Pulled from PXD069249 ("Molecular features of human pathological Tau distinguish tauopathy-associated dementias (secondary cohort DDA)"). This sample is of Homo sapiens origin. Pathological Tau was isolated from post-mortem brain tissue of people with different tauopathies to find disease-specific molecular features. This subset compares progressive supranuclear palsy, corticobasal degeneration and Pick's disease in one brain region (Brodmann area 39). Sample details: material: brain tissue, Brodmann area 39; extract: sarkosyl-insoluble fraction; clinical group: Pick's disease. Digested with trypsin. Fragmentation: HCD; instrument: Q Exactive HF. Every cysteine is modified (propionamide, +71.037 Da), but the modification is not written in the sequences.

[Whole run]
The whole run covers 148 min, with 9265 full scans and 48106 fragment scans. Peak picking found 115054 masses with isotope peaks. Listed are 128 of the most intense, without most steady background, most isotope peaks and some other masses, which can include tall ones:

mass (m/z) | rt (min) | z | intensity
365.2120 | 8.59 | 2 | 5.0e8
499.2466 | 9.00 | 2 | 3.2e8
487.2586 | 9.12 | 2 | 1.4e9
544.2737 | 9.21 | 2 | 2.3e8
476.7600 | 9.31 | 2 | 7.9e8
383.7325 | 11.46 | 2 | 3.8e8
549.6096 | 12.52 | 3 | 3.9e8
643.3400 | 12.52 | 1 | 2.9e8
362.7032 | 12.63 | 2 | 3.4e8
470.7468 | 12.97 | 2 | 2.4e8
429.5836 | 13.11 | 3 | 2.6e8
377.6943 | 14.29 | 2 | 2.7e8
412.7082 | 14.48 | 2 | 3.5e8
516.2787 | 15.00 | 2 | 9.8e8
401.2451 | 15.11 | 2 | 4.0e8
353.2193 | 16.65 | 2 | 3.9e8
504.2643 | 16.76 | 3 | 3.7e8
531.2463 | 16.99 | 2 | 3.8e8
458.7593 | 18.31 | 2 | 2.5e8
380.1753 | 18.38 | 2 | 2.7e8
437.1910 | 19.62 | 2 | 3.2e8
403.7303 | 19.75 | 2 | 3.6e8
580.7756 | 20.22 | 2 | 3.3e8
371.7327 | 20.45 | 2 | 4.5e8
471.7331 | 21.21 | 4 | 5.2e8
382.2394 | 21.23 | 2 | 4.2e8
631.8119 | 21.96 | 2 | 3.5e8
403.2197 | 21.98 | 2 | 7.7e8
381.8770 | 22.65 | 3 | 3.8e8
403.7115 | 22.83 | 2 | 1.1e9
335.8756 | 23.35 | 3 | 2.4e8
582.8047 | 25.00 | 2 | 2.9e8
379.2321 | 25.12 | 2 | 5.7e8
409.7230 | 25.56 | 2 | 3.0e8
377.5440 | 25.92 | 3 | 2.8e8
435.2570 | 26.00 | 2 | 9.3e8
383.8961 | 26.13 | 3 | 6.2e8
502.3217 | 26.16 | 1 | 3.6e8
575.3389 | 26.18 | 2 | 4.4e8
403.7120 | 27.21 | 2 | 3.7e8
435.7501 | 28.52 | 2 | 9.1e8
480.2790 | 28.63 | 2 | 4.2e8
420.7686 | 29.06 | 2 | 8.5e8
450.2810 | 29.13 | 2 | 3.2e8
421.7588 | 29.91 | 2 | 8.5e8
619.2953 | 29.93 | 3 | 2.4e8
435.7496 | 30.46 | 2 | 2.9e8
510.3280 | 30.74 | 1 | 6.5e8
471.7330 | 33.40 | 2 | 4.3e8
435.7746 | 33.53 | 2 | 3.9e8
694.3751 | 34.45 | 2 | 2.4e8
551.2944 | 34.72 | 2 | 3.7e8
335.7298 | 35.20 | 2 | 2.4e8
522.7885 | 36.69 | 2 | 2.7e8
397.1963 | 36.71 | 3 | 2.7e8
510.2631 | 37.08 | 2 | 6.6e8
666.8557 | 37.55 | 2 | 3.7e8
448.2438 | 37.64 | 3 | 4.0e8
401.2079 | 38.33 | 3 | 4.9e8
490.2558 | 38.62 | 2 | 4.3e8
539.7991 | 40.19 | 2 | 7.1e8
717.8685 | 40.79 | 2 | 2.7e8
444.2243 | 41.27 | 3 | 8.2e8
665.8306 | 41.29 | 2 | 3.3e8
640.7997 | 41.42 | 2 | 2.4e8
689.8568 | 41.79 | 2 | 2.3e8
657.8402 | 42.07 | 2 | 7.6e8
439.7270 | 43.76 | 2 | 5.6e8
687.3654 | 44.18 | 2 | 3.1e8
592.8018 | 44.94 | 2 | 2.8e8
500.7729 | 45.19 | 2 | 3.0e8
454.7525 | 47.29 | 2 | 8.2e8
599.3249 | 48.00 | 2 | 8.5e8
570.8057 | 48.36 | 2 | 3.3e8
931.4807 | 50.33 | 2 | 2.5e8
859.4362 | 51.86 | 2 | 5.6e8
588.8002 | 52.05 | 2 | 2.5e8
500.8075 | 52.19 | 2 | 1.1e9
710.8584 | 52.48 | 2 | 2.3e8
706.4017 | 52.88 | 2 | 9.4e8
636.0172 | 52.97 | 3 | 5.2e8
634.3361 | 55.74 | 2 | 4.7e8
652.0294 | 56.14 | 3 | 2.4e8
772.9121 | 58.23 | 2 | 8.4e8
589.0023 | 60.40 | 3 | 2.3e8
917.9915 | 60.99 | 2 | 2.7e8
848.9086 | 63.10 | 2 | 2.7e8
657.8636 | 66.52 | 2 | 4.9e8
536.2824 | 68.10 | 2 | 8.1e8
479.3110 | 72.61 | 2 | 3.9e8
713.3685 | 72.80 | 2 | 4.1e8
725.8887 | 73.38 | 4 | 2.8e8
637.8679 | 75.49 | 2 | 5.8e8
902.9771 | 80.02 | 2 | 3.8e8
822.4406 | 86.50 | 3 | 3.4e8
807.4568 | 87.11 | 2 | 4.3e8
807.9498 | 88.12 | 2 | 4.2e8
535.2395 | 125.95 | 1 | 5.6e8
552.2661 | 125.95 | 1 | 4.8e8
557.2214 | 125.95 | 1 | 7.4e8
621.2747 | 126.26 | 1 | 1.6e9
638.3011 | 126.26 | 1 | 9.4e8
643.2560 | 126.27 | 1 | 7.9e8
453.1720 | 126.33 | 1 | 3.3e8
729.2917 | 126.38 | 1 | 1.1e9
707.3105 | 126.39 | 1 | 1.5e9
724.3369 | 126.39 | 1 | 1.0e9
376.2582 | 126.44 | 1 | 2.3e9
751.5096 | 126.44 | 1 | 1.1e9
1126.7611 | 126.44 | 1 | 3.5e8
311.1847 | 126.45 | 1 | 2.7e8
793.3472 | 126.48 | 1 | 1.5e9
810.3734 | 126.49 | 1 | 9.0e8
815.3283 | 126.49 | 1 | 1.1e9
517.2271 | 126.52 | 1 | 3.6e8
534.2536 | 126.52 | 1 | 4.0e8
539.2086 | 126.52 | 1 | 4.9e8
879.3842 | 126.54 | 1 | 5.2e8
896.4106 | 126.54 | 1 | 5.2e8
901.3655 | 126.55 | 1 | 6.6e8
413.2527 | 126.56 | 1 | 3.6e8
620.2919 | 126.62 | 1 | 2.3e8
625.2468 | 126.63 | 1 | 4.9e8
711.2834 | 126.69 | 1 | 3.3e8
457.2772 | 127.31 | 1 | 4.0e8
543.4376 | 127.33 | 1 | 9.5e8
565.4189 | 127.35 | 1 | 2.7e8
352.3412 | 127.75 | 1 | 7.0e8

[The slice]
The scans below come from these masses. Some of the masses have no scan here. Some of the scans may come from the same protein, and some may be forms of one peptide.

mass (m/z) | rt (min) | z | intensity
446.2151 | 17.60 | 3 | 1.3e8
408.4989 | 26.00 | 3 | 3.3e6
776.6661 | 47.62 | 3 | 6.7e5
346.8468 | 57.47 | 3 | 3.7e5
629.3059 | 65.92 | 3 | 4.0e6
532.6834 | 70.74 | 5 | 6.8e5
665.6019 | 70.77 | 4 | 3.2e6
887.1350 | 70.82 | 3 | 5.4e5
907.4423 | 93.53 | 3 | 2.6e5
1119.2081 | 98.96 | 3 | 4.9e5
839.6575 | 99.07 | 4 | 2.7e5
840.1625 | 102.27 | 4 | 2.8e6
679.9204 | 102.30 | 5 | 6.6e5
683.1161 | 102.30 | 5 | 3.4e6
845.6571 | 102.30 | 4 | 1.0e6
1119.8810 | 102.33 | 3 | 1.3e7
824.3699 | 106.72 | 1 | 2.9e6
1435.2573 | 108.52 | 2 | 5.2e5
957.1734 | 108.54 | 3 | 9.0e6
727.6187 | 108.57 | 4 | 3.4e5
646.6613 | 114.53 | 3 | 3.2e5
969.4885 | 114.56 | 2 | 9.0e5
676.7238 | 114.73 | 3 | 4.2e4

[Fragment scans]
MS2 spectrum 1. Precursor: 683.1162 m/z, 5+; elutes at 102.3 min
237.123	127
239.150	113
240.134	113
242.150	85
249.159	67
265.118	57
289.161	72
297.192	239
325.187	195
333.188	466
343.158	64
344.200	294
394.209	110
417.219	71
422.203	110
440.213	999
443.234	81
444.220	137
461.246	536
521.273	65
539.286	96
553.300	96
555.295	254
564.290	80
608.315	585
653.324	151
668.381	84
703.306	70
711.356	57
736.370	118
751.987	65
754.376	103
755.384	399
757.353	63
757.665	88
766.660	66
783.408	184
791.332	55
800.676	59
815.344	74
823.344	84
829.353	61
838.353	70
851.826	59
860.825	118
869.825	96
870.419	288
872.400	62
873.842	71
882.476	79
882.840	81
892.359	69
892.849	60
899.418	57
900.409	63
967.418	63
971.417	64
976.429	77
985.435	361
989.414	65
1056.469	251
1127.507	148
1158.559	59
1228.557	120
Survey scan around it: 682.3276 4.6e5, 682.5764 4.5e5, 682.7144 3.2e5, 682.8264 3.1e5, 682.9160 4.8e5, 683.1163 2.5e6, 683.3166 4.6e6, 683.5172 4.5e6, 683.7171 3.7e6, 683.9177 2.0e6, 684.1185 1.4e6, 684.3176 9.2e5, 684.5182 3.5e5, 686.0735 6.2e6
Peak assignments: nothing assigned
Peptide: unidentified

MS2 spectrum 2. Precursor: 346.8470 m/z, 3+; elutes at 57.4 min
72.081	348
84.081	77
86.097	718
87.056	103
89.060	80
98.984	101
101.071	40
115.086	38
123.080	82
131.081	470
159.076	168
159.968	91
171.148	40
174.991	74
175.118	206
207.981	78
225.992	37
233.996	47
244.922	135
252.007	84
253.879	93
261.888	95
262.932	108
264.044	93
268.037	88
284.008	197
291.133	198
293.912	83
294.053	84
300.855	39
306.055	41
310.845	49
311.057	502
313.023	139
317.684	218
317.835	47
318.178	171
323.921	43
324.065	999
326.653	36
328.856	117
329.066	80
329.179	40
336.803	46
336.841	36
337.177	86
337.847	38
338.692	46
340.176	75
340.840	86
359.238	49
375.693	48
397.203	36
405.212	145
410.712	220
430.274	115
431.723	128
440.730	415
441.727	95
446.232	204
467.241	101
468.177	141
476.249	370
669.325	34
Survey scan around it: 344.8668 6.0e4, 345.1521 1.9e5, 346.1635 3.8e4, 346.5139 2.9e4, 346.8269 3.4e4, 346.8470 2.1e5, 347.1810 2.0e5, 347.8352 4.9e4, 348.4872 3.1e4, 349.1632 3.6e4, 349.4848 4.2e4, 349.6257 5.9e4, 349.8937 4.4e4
Peak assignments: L/I immonium (86.10); a2 (131.08); y8^2 (440.73); y9^2 (476.25); y1 (175.12); b2 (159.08); y7^2 (405.21); y8-18^2 (431.72); y4 (430.27); y9-18^2 (467.24); prec-18^3 (340.84); y3 (359.24); y9^3 (317.84)
Peptide: SAADIIALAR plus a calcium ion in place of two protons (+37.947 Da), site not determined
Certainty: fairly high, 90%
Other candidates: none in contention

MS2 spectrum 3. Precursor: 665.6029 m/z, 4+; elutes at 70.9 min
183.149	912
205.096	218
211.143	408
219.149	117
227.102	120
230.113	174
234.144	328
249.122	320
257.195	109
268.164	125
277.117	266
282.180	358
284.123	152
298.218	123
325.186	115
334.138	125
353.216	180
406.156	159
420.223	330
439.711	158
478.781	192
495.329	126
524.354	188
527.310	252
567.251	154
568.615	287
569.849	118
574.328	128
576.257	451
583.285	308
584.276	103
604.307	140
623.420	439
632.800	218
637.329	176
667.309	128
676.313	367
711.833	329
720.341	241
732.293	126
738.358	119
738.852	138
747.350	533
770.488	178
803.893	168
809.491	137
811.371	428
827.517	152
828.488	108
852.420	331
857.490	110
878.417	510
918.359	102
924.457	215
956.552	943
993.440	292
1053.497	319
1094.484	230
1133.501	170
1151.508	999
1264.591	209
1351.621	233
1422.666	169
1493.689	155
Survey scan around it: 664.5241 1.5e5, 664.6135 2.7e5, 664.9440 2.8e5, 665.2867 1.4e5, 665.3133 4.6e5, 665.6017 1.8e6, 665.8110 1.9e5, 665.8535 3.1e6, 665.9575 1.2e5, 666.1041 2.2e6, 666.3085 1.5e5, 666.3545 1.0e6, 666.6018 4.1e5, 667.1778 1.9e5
Peak assignments: y10 (1151.51); b9 (956.55); int. PL-28 (183.15); y14^2 (747.35); y7 (878.42); y10^2 (576.26); b6 (623.42); int. PL (211.14); y12^2 (676.31); int. PIA (282.18); y16^2 (852.42); y3 (420.22); y13^2 (711.83); y2 (234.14); y4 (583.29); y8 (993.44); y16^3 (568.62); b10^2 (527.31); y5 (720.34); y12 (1351.62); y9 (1094.48); int. FG (205.10); y11^2 (632.80); y11 (1264.59); b9^2 (478.78); b5 (524.35); int. PIAA (353.22); b7 (770.49); int. AAS (230.11); y10-18 (1133.50); y13 (1422.67); y15^2 (803.89); y7^2 (439.71); y14 (1493.69); y10-18^2 (567.25); b8 (827.52); int. GEP (284.12); b8-18 (809.49); y12-18^2 (667.31); int. FGE (334.14); int. GPL (268.16); int. EP (227.10); b2 (257.20)
Peptide: KKGPLVFGEPIAASLGTDGTHYWSK
Certainty: high, 99%
Other candidates: none in contention

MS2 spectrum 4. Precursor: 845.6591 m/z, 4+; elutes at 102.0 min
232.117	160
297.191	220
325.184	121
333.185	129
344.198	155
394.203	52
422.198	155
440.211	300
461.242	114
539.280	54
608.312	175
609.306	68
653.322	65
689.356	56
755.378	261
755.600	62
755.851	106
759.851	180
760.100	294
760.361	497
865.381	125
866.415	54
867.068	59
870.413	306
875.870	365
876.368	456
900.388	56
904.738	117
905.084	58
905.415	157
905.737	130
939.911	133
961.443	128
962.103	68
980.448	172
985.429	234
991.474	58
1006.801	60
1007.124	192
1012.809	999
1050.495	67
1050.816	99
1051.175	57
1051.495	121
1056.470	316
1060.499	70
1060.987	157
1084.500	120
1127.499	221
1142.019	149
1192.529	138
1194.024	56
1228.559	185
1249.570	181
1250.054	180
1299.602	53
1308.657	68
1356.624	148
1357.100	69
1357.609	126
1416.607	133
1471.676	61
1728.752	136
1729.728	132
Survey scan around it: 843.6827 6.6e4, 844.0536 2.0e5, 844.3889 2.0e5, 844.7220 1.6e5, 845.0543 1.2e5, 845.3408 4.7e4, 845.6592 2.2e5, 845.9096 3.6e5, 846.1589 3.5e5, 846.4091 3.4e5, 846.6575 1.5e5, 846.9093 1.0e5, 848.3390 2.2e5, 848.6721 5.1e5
Peak assignments: nothing assigned
Peptide: not identified

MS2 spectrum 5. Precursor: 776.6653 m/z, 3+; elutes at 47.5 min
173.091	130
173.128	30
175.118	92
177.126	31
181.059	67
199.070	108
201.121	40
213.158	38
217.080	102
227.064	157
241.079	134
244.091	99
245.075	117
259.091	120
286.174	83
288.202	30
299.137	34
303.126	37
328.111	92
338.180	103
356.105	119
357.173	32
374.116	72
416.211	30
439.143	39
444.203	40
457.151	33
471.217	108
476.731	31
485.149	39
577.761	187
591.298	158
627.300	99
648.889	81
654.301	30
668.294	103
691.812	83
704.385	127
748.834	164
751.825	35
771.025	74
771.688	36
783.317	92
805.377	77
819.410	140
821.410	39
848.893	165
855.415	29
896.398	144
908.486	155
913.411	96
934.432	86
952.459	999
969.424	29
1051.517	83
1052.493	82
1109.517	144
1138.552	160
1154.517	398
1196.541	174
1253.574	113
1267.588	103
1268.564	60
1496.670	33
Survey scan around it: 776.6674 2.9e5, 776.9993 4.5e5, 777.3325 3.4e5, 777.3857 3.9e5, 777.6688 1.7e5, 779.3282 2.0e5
Peak assignments: y10 (1154.52); y10^2 (577.76); y15^2 (848.89); y13^2 (748.83); y5 (591.30); b2-18 (227.06); y7 (819.41); y6 (704.39); b3-18 (356.11); b2 (245.08); y11 (1253.57); a2 (217.08); y11^2 (627.30); y16^2 (913.41); y8 (934.43); y12^2 (691.81); y14^2 (805.38); b3 (374.12); int. ESLN (444.20); b4-18 (485.15); y13 (1496.67); int. LNE (357.17); y17-17^2 (969.42)
Peptide: EDEEESLNEVGYDDIGGCRK
Certainty: fairly high, 90%
Other candidates: none in contention
Probably mixed in: STGGISVPGPMGPSGPR [z=2] - y1 (175.12); b4 (303.13); b5 (416.21); y10 (952.46); b13 (1138.55)

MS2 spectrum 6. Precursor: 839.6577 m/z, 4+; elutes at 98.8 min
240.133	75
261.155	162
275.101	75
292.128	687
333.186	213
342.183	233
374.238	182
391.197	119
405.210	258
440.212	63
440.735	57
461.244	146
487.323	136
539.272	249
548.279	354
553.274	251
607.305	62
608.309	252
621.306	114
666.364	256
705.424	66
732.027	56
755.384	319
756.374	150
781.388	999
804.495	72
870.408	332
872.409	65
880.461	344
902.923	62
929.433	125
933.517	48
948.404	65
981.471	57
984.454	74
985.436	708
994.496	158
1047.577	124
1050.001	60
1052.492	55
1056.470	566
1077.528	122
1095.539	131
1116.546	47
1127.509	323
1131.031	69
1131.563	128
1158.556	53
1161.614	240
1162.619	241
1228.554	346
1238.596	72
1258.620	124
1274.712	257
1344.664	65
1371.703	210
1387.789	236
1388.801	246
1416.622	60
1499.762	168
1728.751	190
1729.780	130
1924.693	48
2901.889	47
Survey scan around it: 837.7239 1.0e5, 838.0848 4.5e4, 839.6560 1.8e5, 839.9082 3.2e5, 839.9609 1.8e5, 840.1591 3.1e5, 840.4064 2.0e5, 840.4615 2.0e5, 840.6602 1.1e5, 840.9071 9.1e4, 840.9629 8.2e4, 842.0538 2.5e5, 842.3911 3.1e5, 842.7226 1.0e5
Peak assignments: b8 (781.39); y8 (985.44); y9 (1056.47); y11 (1228.55); b9 (880.46); y7 (870.41); y10 (1127.51); y6 (755.38); int. YLQ (405.21); b7-18 (666.36); y5 (608.31); b6-18 (553.27); b3-18 (342.18); y3 (333.19); b13 (1371.70); y16 (1728.75); b14 (1499.76); b10 (994.50); y4 (461.24); b11 (1095.54); b12 (1258.62); b11-18 (1077.53); y18-17^2 (984.45); y22^2 (1238.60); y20^2 (1131.03); y13 (1416.62)
Peptide: M(ox)VIPGGID(-h2o)VNTYLQKPSQGMTAADDFFQGTR
Certainty: low, 40%
Other candidates: none in contention

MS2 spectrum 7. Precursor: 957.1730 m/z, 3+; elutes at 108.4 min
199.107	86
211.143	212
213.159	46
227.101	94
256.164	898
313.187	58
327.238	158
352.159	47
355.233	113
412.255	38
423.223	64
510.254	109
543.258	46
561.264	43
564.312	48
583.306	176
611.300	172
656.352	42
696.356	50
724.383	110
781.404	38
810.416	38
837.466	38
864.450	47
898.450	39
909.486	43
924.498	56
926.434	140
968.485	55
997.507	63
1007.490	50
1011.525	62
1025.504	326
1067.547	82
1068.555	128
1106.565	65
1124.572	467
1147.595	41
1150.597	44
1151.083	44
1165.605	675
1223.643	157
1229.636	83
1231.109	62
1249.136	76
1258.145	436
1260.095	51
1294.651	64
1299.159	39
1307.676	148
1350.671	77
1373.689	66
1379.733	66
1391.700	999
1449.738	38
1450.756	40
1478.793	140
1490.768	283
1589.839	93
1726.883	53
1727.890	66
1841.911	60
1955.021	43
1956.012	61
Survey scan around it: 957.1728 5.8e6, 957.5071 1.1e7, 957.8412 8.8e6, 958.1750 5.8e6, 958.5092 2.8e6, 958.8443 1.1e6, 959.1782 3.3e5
Peak assignments: y13 (1391.70); b3 (256.16); y11 (1165.61); y24^2 (1258.15); y14 (1490.77); y11^2 (583.31); y5 (611.30); a4 (327.24); y25^2 (1307.68); b15 (1478.79); y10 (1068.56); b4 (355.23); y6 (724.38); y4 (510.25); int. PE (227.10); y15 (1589.84); int. PE-28 (199.11); y23^2 (1229.64); y24-18^2 (1249.14); b14 (1379.73); y13-18 (1373.69); y16 13C (1727.89); y12 (1294.65); y3 (423.22); y9 (1011.53); y18 13C (1956.01); y17 (1841.91); y8 (924.50); y16 (1726.88); y13^2 (696.36); int. DHV (352.16); int. LV (213.16); y21^2 (1150.60); y18 (1955.02); y11-18 (1147.60); y25-17^2 (1299.16); b5 (412.26); y7 (837.47)
Peptide: AALVGGTTMIIDHVVPEPGSSLLTSFEK
Certainty: high, 99%
Other candidates: none in contention

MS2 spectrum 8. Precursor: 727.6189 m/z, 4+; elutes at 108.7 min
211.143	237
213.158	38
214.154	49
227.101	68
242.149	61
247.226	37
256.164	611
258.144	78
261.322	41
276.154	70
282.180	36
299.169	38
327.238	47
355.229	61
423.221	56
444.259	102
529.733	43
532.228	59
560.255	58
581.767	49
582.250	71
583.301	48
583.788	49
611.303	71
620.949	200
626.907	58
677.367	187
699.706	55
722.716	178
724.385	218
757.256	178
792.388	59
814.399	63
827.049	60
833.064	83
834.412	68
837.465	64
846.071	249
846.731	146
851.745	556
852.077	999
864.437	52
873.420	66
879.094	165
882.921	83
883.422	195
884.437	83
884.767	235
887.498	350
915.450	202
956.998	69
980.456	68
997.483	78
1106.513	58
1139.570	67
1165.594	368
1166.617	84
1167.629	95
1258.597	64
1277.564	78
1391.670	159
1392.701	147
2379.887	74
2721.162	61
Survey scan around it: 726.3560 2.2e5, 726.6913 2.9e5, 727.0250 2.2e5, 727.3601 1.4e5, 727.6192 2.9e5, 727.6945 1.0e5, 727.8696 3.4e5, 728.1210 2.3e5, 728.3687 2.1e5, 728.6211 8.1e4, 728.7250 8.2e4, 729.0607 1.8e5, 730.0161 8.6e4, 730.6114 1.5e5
Peak assignments: y24^3 13C (852.08); b3 (256.16); y24^3 (851.75); y11 (1165.59); y25^3 (884.77); y6 (724.39); y16^2 (882.92); y2-18 (258.14); y5 (611.30); y2 (276.15); y7 (837.47); y15^2 (814.40); b4 (355.23); y3 (423.22); y11^2 (583.30); a4 (327.24)
Peptide: AALVGGTTMIIDHVVPEPGSSLLTSFEK with a calcium ion in place of two protons (+37.947 Da); the site is not settled
Certainty: low, 40%
Other candidates: none in contention

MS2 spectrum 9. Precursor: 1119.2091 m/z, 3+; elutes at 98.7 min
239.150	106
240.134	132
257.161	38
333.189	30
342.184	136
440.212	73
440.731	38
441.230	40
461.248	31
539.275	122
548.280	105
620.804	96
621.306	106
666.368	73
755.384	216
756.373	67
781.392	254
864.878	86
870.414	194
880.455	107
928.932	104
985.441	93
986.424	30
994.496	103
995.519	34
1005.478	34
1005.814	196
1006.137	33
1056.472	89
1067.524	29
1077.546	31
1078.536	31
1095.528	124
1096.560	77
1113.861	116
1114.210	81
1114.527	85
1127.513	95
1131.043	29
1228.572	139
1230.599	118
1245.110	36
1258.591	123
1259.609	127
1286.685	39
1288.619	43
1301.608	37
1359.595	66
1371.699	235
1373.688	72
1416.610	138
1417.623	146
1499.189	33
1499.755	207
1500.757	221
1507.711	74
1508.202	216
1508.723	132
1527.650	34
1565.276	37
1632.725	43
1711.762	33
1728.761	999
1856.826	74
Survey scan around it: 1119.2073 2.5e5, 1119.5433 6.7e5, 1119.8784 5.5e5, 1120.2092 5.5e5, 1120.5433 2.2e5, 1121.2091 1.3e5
Peak assignments: nothing assigned
Peptide: no reliable match

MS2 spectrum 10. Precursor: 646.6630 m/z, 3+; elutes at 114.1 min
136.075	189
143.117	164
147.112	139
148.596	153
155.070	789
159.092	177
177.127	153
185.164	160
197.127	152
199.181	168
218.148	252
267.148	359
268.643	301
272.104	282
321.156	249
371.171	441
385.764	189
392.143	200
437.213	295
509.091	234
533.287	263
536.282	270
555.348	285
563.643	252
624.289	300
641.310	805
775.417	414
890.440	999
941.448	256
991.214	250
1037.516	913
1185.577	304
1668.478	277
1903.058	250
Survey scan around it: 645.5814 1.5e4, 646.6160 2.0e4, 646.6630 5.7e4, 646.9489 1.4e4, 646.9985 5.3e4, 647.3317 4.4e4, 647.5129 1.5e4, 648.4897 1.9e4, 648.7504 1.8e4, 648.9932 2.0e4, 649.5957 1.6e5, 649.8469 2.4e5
Peak assignments: y8 (890.44); y9 (1037.52); b6 (641.31); int. PCV (371.17); y7 (775.42); y5^2 (267.15); b6-17 (624.29); y8-17^2 (437.21); int. PC (272.10); y5 (533.29); y2 (218.15); int. FDE (392.14); y1 (147.11)
Peptide: QAAPCVLFFDELDSIAK
Certainty: fairly high, 90%
Other candidates: none in contention

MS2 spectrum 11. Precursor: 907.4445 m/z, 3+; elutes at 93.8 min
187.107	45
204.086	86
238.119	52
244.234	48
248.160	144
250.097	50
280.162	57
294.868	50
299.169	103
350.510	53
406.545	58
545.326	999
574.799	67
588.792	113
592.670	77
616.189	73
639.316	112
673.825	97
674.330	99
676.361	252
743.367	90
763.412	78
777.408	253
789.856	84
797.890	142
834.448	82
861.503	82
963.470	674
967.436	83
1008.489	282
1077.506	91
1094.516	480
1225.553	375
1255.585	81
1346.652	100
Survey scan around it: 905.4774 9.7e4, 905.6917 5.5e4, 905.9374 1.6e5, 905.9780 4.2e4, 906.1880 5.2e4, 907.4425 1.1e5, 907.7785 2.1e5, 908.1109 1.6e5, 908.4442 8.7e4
Peak assignments: y5 (545.33); y9 (963.47); y10 (1094.52); y11 (1225.55); b9 (1008.49); y7 (777.41); y6 (676.36); y2 (248.16); b11-18^2 (588.79); b12-18^2 (639.32); b3 (299.17); b10-18 (1077.51); b8 (834.45); b7 (763.41); int. SV (187.11)
Peptide: GLQVVEHACSVTSLMMGETMPSITK
Certainty: fairly high, 90%
Other candidates: none in contention

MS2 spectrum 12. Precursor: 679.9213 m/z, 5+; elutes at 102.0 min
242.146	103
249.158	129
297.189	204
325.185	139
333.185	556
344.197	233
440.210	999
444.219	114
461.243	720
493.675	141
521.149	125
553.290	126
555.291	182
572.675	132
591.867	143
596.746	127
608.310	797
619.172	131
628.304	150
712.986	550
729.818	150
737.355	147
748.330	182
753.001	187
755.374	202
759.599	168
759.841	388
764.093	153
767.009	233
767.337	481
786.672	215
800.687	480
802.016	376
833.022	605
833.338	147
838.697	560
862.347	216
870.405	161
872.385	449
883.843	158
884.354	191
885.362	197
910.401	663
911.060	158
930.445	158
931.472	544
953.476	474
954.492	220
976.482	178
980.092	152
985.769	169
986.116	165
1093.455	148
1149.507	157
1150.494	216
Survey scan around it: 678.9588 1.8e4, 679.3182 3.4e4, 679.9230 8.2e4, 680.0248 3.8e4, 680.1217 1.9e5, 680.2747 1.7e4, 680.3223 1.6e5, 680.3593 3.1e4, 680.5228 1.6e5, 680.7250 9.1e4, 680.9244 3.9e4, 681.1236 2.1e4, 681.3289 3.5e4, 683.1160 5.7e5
Peak assignments: int. PGGID (440.21); y5 (608.31); y4 (461.24); y22^3 (838.70); y3 (333.19); y20^3 13C (767.34); y21^3 (800.69); b3 (344.20); y20^3 (767.01); y6 (755.37); b6 (555.29); y27^3 (985.77); y7 (870.41); y16^2 (883.84); int. IPGG (325.19); y4-17 (444.22)
Peptide: MVIPGGIDVNTYLQKPSQGMTAADDFFQGTR with a calcium ion in place of two protons (+37.947 Da) (unlocalised)
Certainty: low, 40%
Other candidates: none in contention

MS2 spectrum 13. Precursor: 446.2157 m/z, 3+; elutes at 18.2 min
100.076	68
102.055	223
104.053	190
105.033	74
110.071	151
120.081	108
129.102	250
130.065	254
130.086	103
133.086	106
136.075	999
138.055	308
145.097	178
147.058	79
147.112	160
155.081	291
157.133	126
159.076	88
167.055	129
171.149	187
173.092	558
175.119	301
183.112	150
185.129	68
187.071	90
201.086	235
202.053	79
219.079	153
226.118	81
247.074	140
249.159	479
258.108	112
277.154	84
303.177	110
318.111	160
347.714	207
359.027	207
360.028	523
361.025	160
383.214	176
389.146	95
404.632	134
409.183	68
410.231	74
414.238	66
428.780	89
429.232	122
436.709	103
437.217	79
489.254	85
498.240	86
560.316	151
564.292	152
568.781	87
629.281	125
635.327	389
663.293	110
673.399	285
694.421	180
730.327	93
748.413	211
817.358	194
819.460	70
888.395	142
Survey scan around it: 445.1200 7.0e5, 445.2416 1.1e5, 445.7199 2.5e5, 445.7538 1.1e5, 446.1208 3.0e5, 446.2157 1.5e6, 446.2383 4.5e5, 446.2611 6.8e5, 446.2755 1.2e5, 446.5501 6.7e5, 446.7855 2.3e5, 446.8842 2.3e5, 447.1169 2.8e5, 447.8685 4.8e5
Peak assignments: a2 (173.09); y5 (635.33); y1 (175.12); b2 (201.09); E immonium (102.06); y6 (748.41); M immonium (104.05); y4 (564.29); y10^2 (568.78); y7^2 (410.23); y7 (819.46)
Peptide: AEMDAAIASCKR
Certainty: fairly high, 95%
Other candidates: none in contention
Probably mixed in: YLATASTMDHAR [z=3] - b2 (277.15); y3 (383.21); y4 (498.24); y5 (629.28); y6 (730.33); y7 (817.36); y8 (888.40)

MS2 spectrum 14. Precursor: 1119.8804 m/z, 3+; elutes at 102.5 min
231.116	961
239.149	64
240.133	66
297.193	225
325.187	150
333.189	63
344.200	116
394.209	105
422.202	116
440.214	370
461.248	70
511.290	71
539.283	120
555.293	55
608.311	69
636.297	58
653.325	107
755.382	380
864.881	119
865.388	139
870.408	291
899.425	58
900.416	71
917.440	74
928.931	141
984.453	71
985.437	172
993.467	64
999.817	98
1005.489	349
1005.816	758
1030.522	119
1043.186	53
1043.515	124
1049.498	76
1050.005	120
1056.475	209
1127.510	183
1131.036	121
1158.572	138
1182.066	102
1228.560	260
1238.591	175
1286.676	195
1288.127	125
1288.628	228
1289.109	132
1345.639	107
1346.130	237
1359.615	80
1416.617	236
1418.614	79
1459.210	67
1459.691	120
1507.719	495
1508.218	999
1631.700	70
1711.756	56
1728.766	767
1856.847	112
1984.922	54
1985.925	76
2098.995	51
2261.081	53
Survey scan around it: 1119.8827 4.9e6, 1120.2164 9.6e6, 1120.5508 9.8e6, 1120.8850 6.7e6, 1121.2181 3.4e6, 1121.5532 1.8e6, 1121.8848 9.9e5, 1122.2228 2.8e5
Peak assignments: y28^2 13C (1508.22); b2 (231.12); y16 (1728.77); y28^3 13C (1005.82); y28^2 (1507.72); y6 (755.38); int. PGGID (440.21); y28^3 (1005.49); y7 (870.41); y11 (1228.56); y24^2 13C (1346.13); y13 (1416.62); y23^2 13C (1288.63); y9 (1056.48); y10 (1127.51); y22^2 (1238.59); y8 (985.44); int. IPGG (325.19); y17^2 (928.93); y16^2 13C (865.39); y23^2 (1288.13); y20^2 (1131.04); int. PGGIDV (539.28); y19^2 13C (1050.01); y16^2 (864.88); b3 (344.20); y17 (1856.85); y24^2 (1345.64); y12 (1359.62); y19^2 (1049.50); y18 13C (1985.93); y18-17^2 (984.45); y15 (1631.70); y4 (461.25); y5 (608.31); y27^2 (1459.21); y3 (333.19); y16-17 (1711.76); b6 (555.29); y18 (1984.92); y20 (2261.08)
Peptide: MVIPGGIDVNTYLQKPSQGMTAADDFFQGTR
Certainty: high, 99%
Other candidates: none in contention

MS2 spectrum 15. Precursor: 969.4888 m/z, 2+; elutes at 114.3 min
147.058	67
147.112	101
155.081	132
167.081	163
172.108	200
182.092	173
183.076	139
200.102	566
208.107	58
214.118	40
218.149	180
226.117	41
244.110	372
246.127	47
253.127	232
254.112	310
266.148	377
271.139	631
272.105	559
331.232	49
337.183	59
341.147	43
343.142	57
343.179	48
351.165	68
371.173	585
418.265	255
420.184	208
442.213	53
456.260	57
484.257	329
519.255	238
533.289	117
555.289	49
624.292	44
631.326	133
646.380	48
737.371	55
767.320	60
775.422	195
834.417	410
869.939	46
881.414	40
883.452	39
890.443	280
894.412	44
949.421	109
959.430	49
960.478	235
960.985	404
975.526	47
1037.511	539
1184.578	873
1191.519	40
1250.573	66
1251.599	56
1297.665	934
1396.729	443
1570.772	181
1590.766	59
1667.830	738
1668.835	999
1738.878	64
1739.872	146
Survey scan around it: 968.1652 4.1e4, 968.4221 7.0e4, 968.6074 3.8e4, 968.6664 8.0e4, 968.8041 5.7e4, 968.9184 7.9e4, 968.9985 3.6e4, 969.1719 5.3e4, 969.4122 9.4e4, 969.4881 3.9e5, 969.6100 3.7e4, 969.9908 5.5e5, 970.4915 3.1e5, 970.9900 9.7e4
Same neutral mass as scan 10, at another charge and at about the same time. Shared peaks include that scan's y1, y2, y5, y7, y8 and y9.
Peak assignments: y14 13C (1668.84); y11 (1297.67); y10 (1184.58); y14 (1667.83); b3 (271.14); int. PCV (371.17); b2 (200.10); int. PC (272.11); y9 (1037.51); y12 (1396.73); y14^2 (834.42); prec-18^2 13C (960.99); int. PC-28 (244.11); int. PCVL (484.26); b3-17 (254.11); y8 (890.44); y4 (418.27); y9^2 (519.26); prec-18^2 (960.48); b3-18 (253.13); a2 (172.11); y7 (775.42); y13 (1570.77); y2 (218.15); b2-18 (182.09); b2-17 (183.08); int. PCVLF (631.33); y5 (533.29); y1 (147.11); b4-17 (351.17); y15 (1738.88); int. APC (343.14); b7-17 (737.37); int. APCV (442.21); y3 (331.23); y6 (646.38); y15^2 (869.94); b8-18 (883.45)
Peptide: QAAPCVLFFDELDSIAK
Certainty: high, 99%
Other candidates: none in contention

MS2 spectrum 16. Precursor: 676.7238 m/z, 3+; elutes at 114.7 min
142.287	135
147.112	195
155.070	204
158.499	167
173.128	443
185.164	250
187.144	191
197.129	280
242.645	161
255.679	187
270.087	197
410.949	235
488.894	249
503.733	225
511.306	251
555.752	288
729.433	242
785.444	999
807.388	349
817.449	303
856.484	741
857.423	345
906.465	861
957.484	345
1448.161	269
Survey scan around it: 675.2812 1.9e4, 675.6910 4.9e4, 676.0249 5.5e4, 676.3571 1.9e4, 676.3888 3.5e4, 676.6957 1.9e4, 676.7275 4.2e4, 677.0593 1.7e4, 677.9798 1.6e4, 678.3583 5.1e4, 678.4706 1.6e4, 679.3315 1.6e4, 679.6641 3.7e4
Peak assignments: nothing assigned
Peptide: no confident match

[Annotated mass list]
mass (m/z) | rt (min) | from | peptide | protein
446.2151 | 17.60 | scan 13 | AEMDAAIASCKR | ALDH6A1
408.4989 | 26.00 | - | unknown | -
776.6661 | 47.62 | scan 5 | EDEEESLNEVGYDDIGGCRK | VCP
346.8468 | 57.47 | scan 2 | SAADIIALAR plus a calcium ion in place of two protons (+37.947 Da), site not determined | CRMP1
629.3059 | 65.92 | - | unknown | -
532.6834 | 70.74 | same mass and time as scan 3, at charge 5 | KKGPLVFGEPIAASLGTDGTHYWSK | CRMP1
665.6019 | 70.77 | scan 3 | KKGPLVFGEPIAASLGTDGTHYWSK | CRMP1
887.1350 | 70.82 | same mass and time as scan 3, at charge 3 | KKGPLVFGEPIAASLGTDGTHYWSK | CRMP1
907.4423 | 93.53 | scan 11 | GLQVVEHACSVTSLMMGETMPSITK | ALDH6A1
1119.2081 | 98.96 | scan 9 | unknown | -
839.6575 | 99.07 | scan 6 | M(ox)VIPGGID(-h2o)VNTYLQKPSQGMTAADDFFQGTR (only a guess) | CRMP1, if the peptide is right
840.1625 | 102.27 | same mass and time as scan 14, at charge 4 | MVIPGGIDVNTYLQKPSQGMTAADDFFQGTR | CRMP1
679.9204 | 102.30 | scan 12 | MVIPGGIDVNTYLQKPSQGMTAADDFFQGTR, carrying a calcium ion in place of two protons (+37.947 Da) at an undetermined site (only a guess) | CRMP1, if the peptide is right
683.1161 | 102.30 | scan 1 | unknown | -
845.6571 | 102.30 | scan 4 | unknown | -
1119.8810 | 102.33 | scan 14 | MVIPGGIDVNTYLQKPSQGMTAADDFFQGTR | CRMP1
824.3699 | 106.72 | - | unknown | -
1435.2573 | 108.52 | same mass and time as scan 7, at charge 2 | AALVGGTTMIIDHVVPEPGSSLLTSFEK | CRMP1
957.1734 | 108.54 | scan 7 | AALVGGTTMIIDHVVPEPGSSLLTSFEK | CRMP1
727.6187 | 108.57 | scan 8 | AALVGGTTMIIDHVVPEPGSSLLTSFEK + a calcium ion in place of two protons (+37.947 Da) (site open) (only a guess) | CRMP1, if the peptide is right
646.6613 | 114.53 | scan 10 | QAAPCVLFFDELDSIAK | VCP
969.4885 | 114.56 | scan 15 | QAAPCVLFFDELDSIAK | VCP
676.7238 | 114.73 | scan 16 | unknown | -

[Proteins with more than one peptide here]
- Scans 2, 3, 7 and 14: 4 peptides of Dihydropyrimidinase-related protein 1 (CRMP1, Q14194). These scans cover residues 64-122 and 259-293 of its 572 residues. Scans 6, 8 and 12 may belong here too.
- Scans 5, 10 and 15: 2 peptides of Transitional endoplasmic reticulum ATPase (VCP, P55072). These scans cover residues 192-211 and 568-584 of its 806 residues.
- Scans 11 and 13: 2 peptides of Methylmalonate-semialdehyde/malonate-semialdehyde dehydrogenase [acylating], mitochondrial (ALDH6A1, Q02252). These scans cover residues 77-88 and 141-165 of its 535 residues.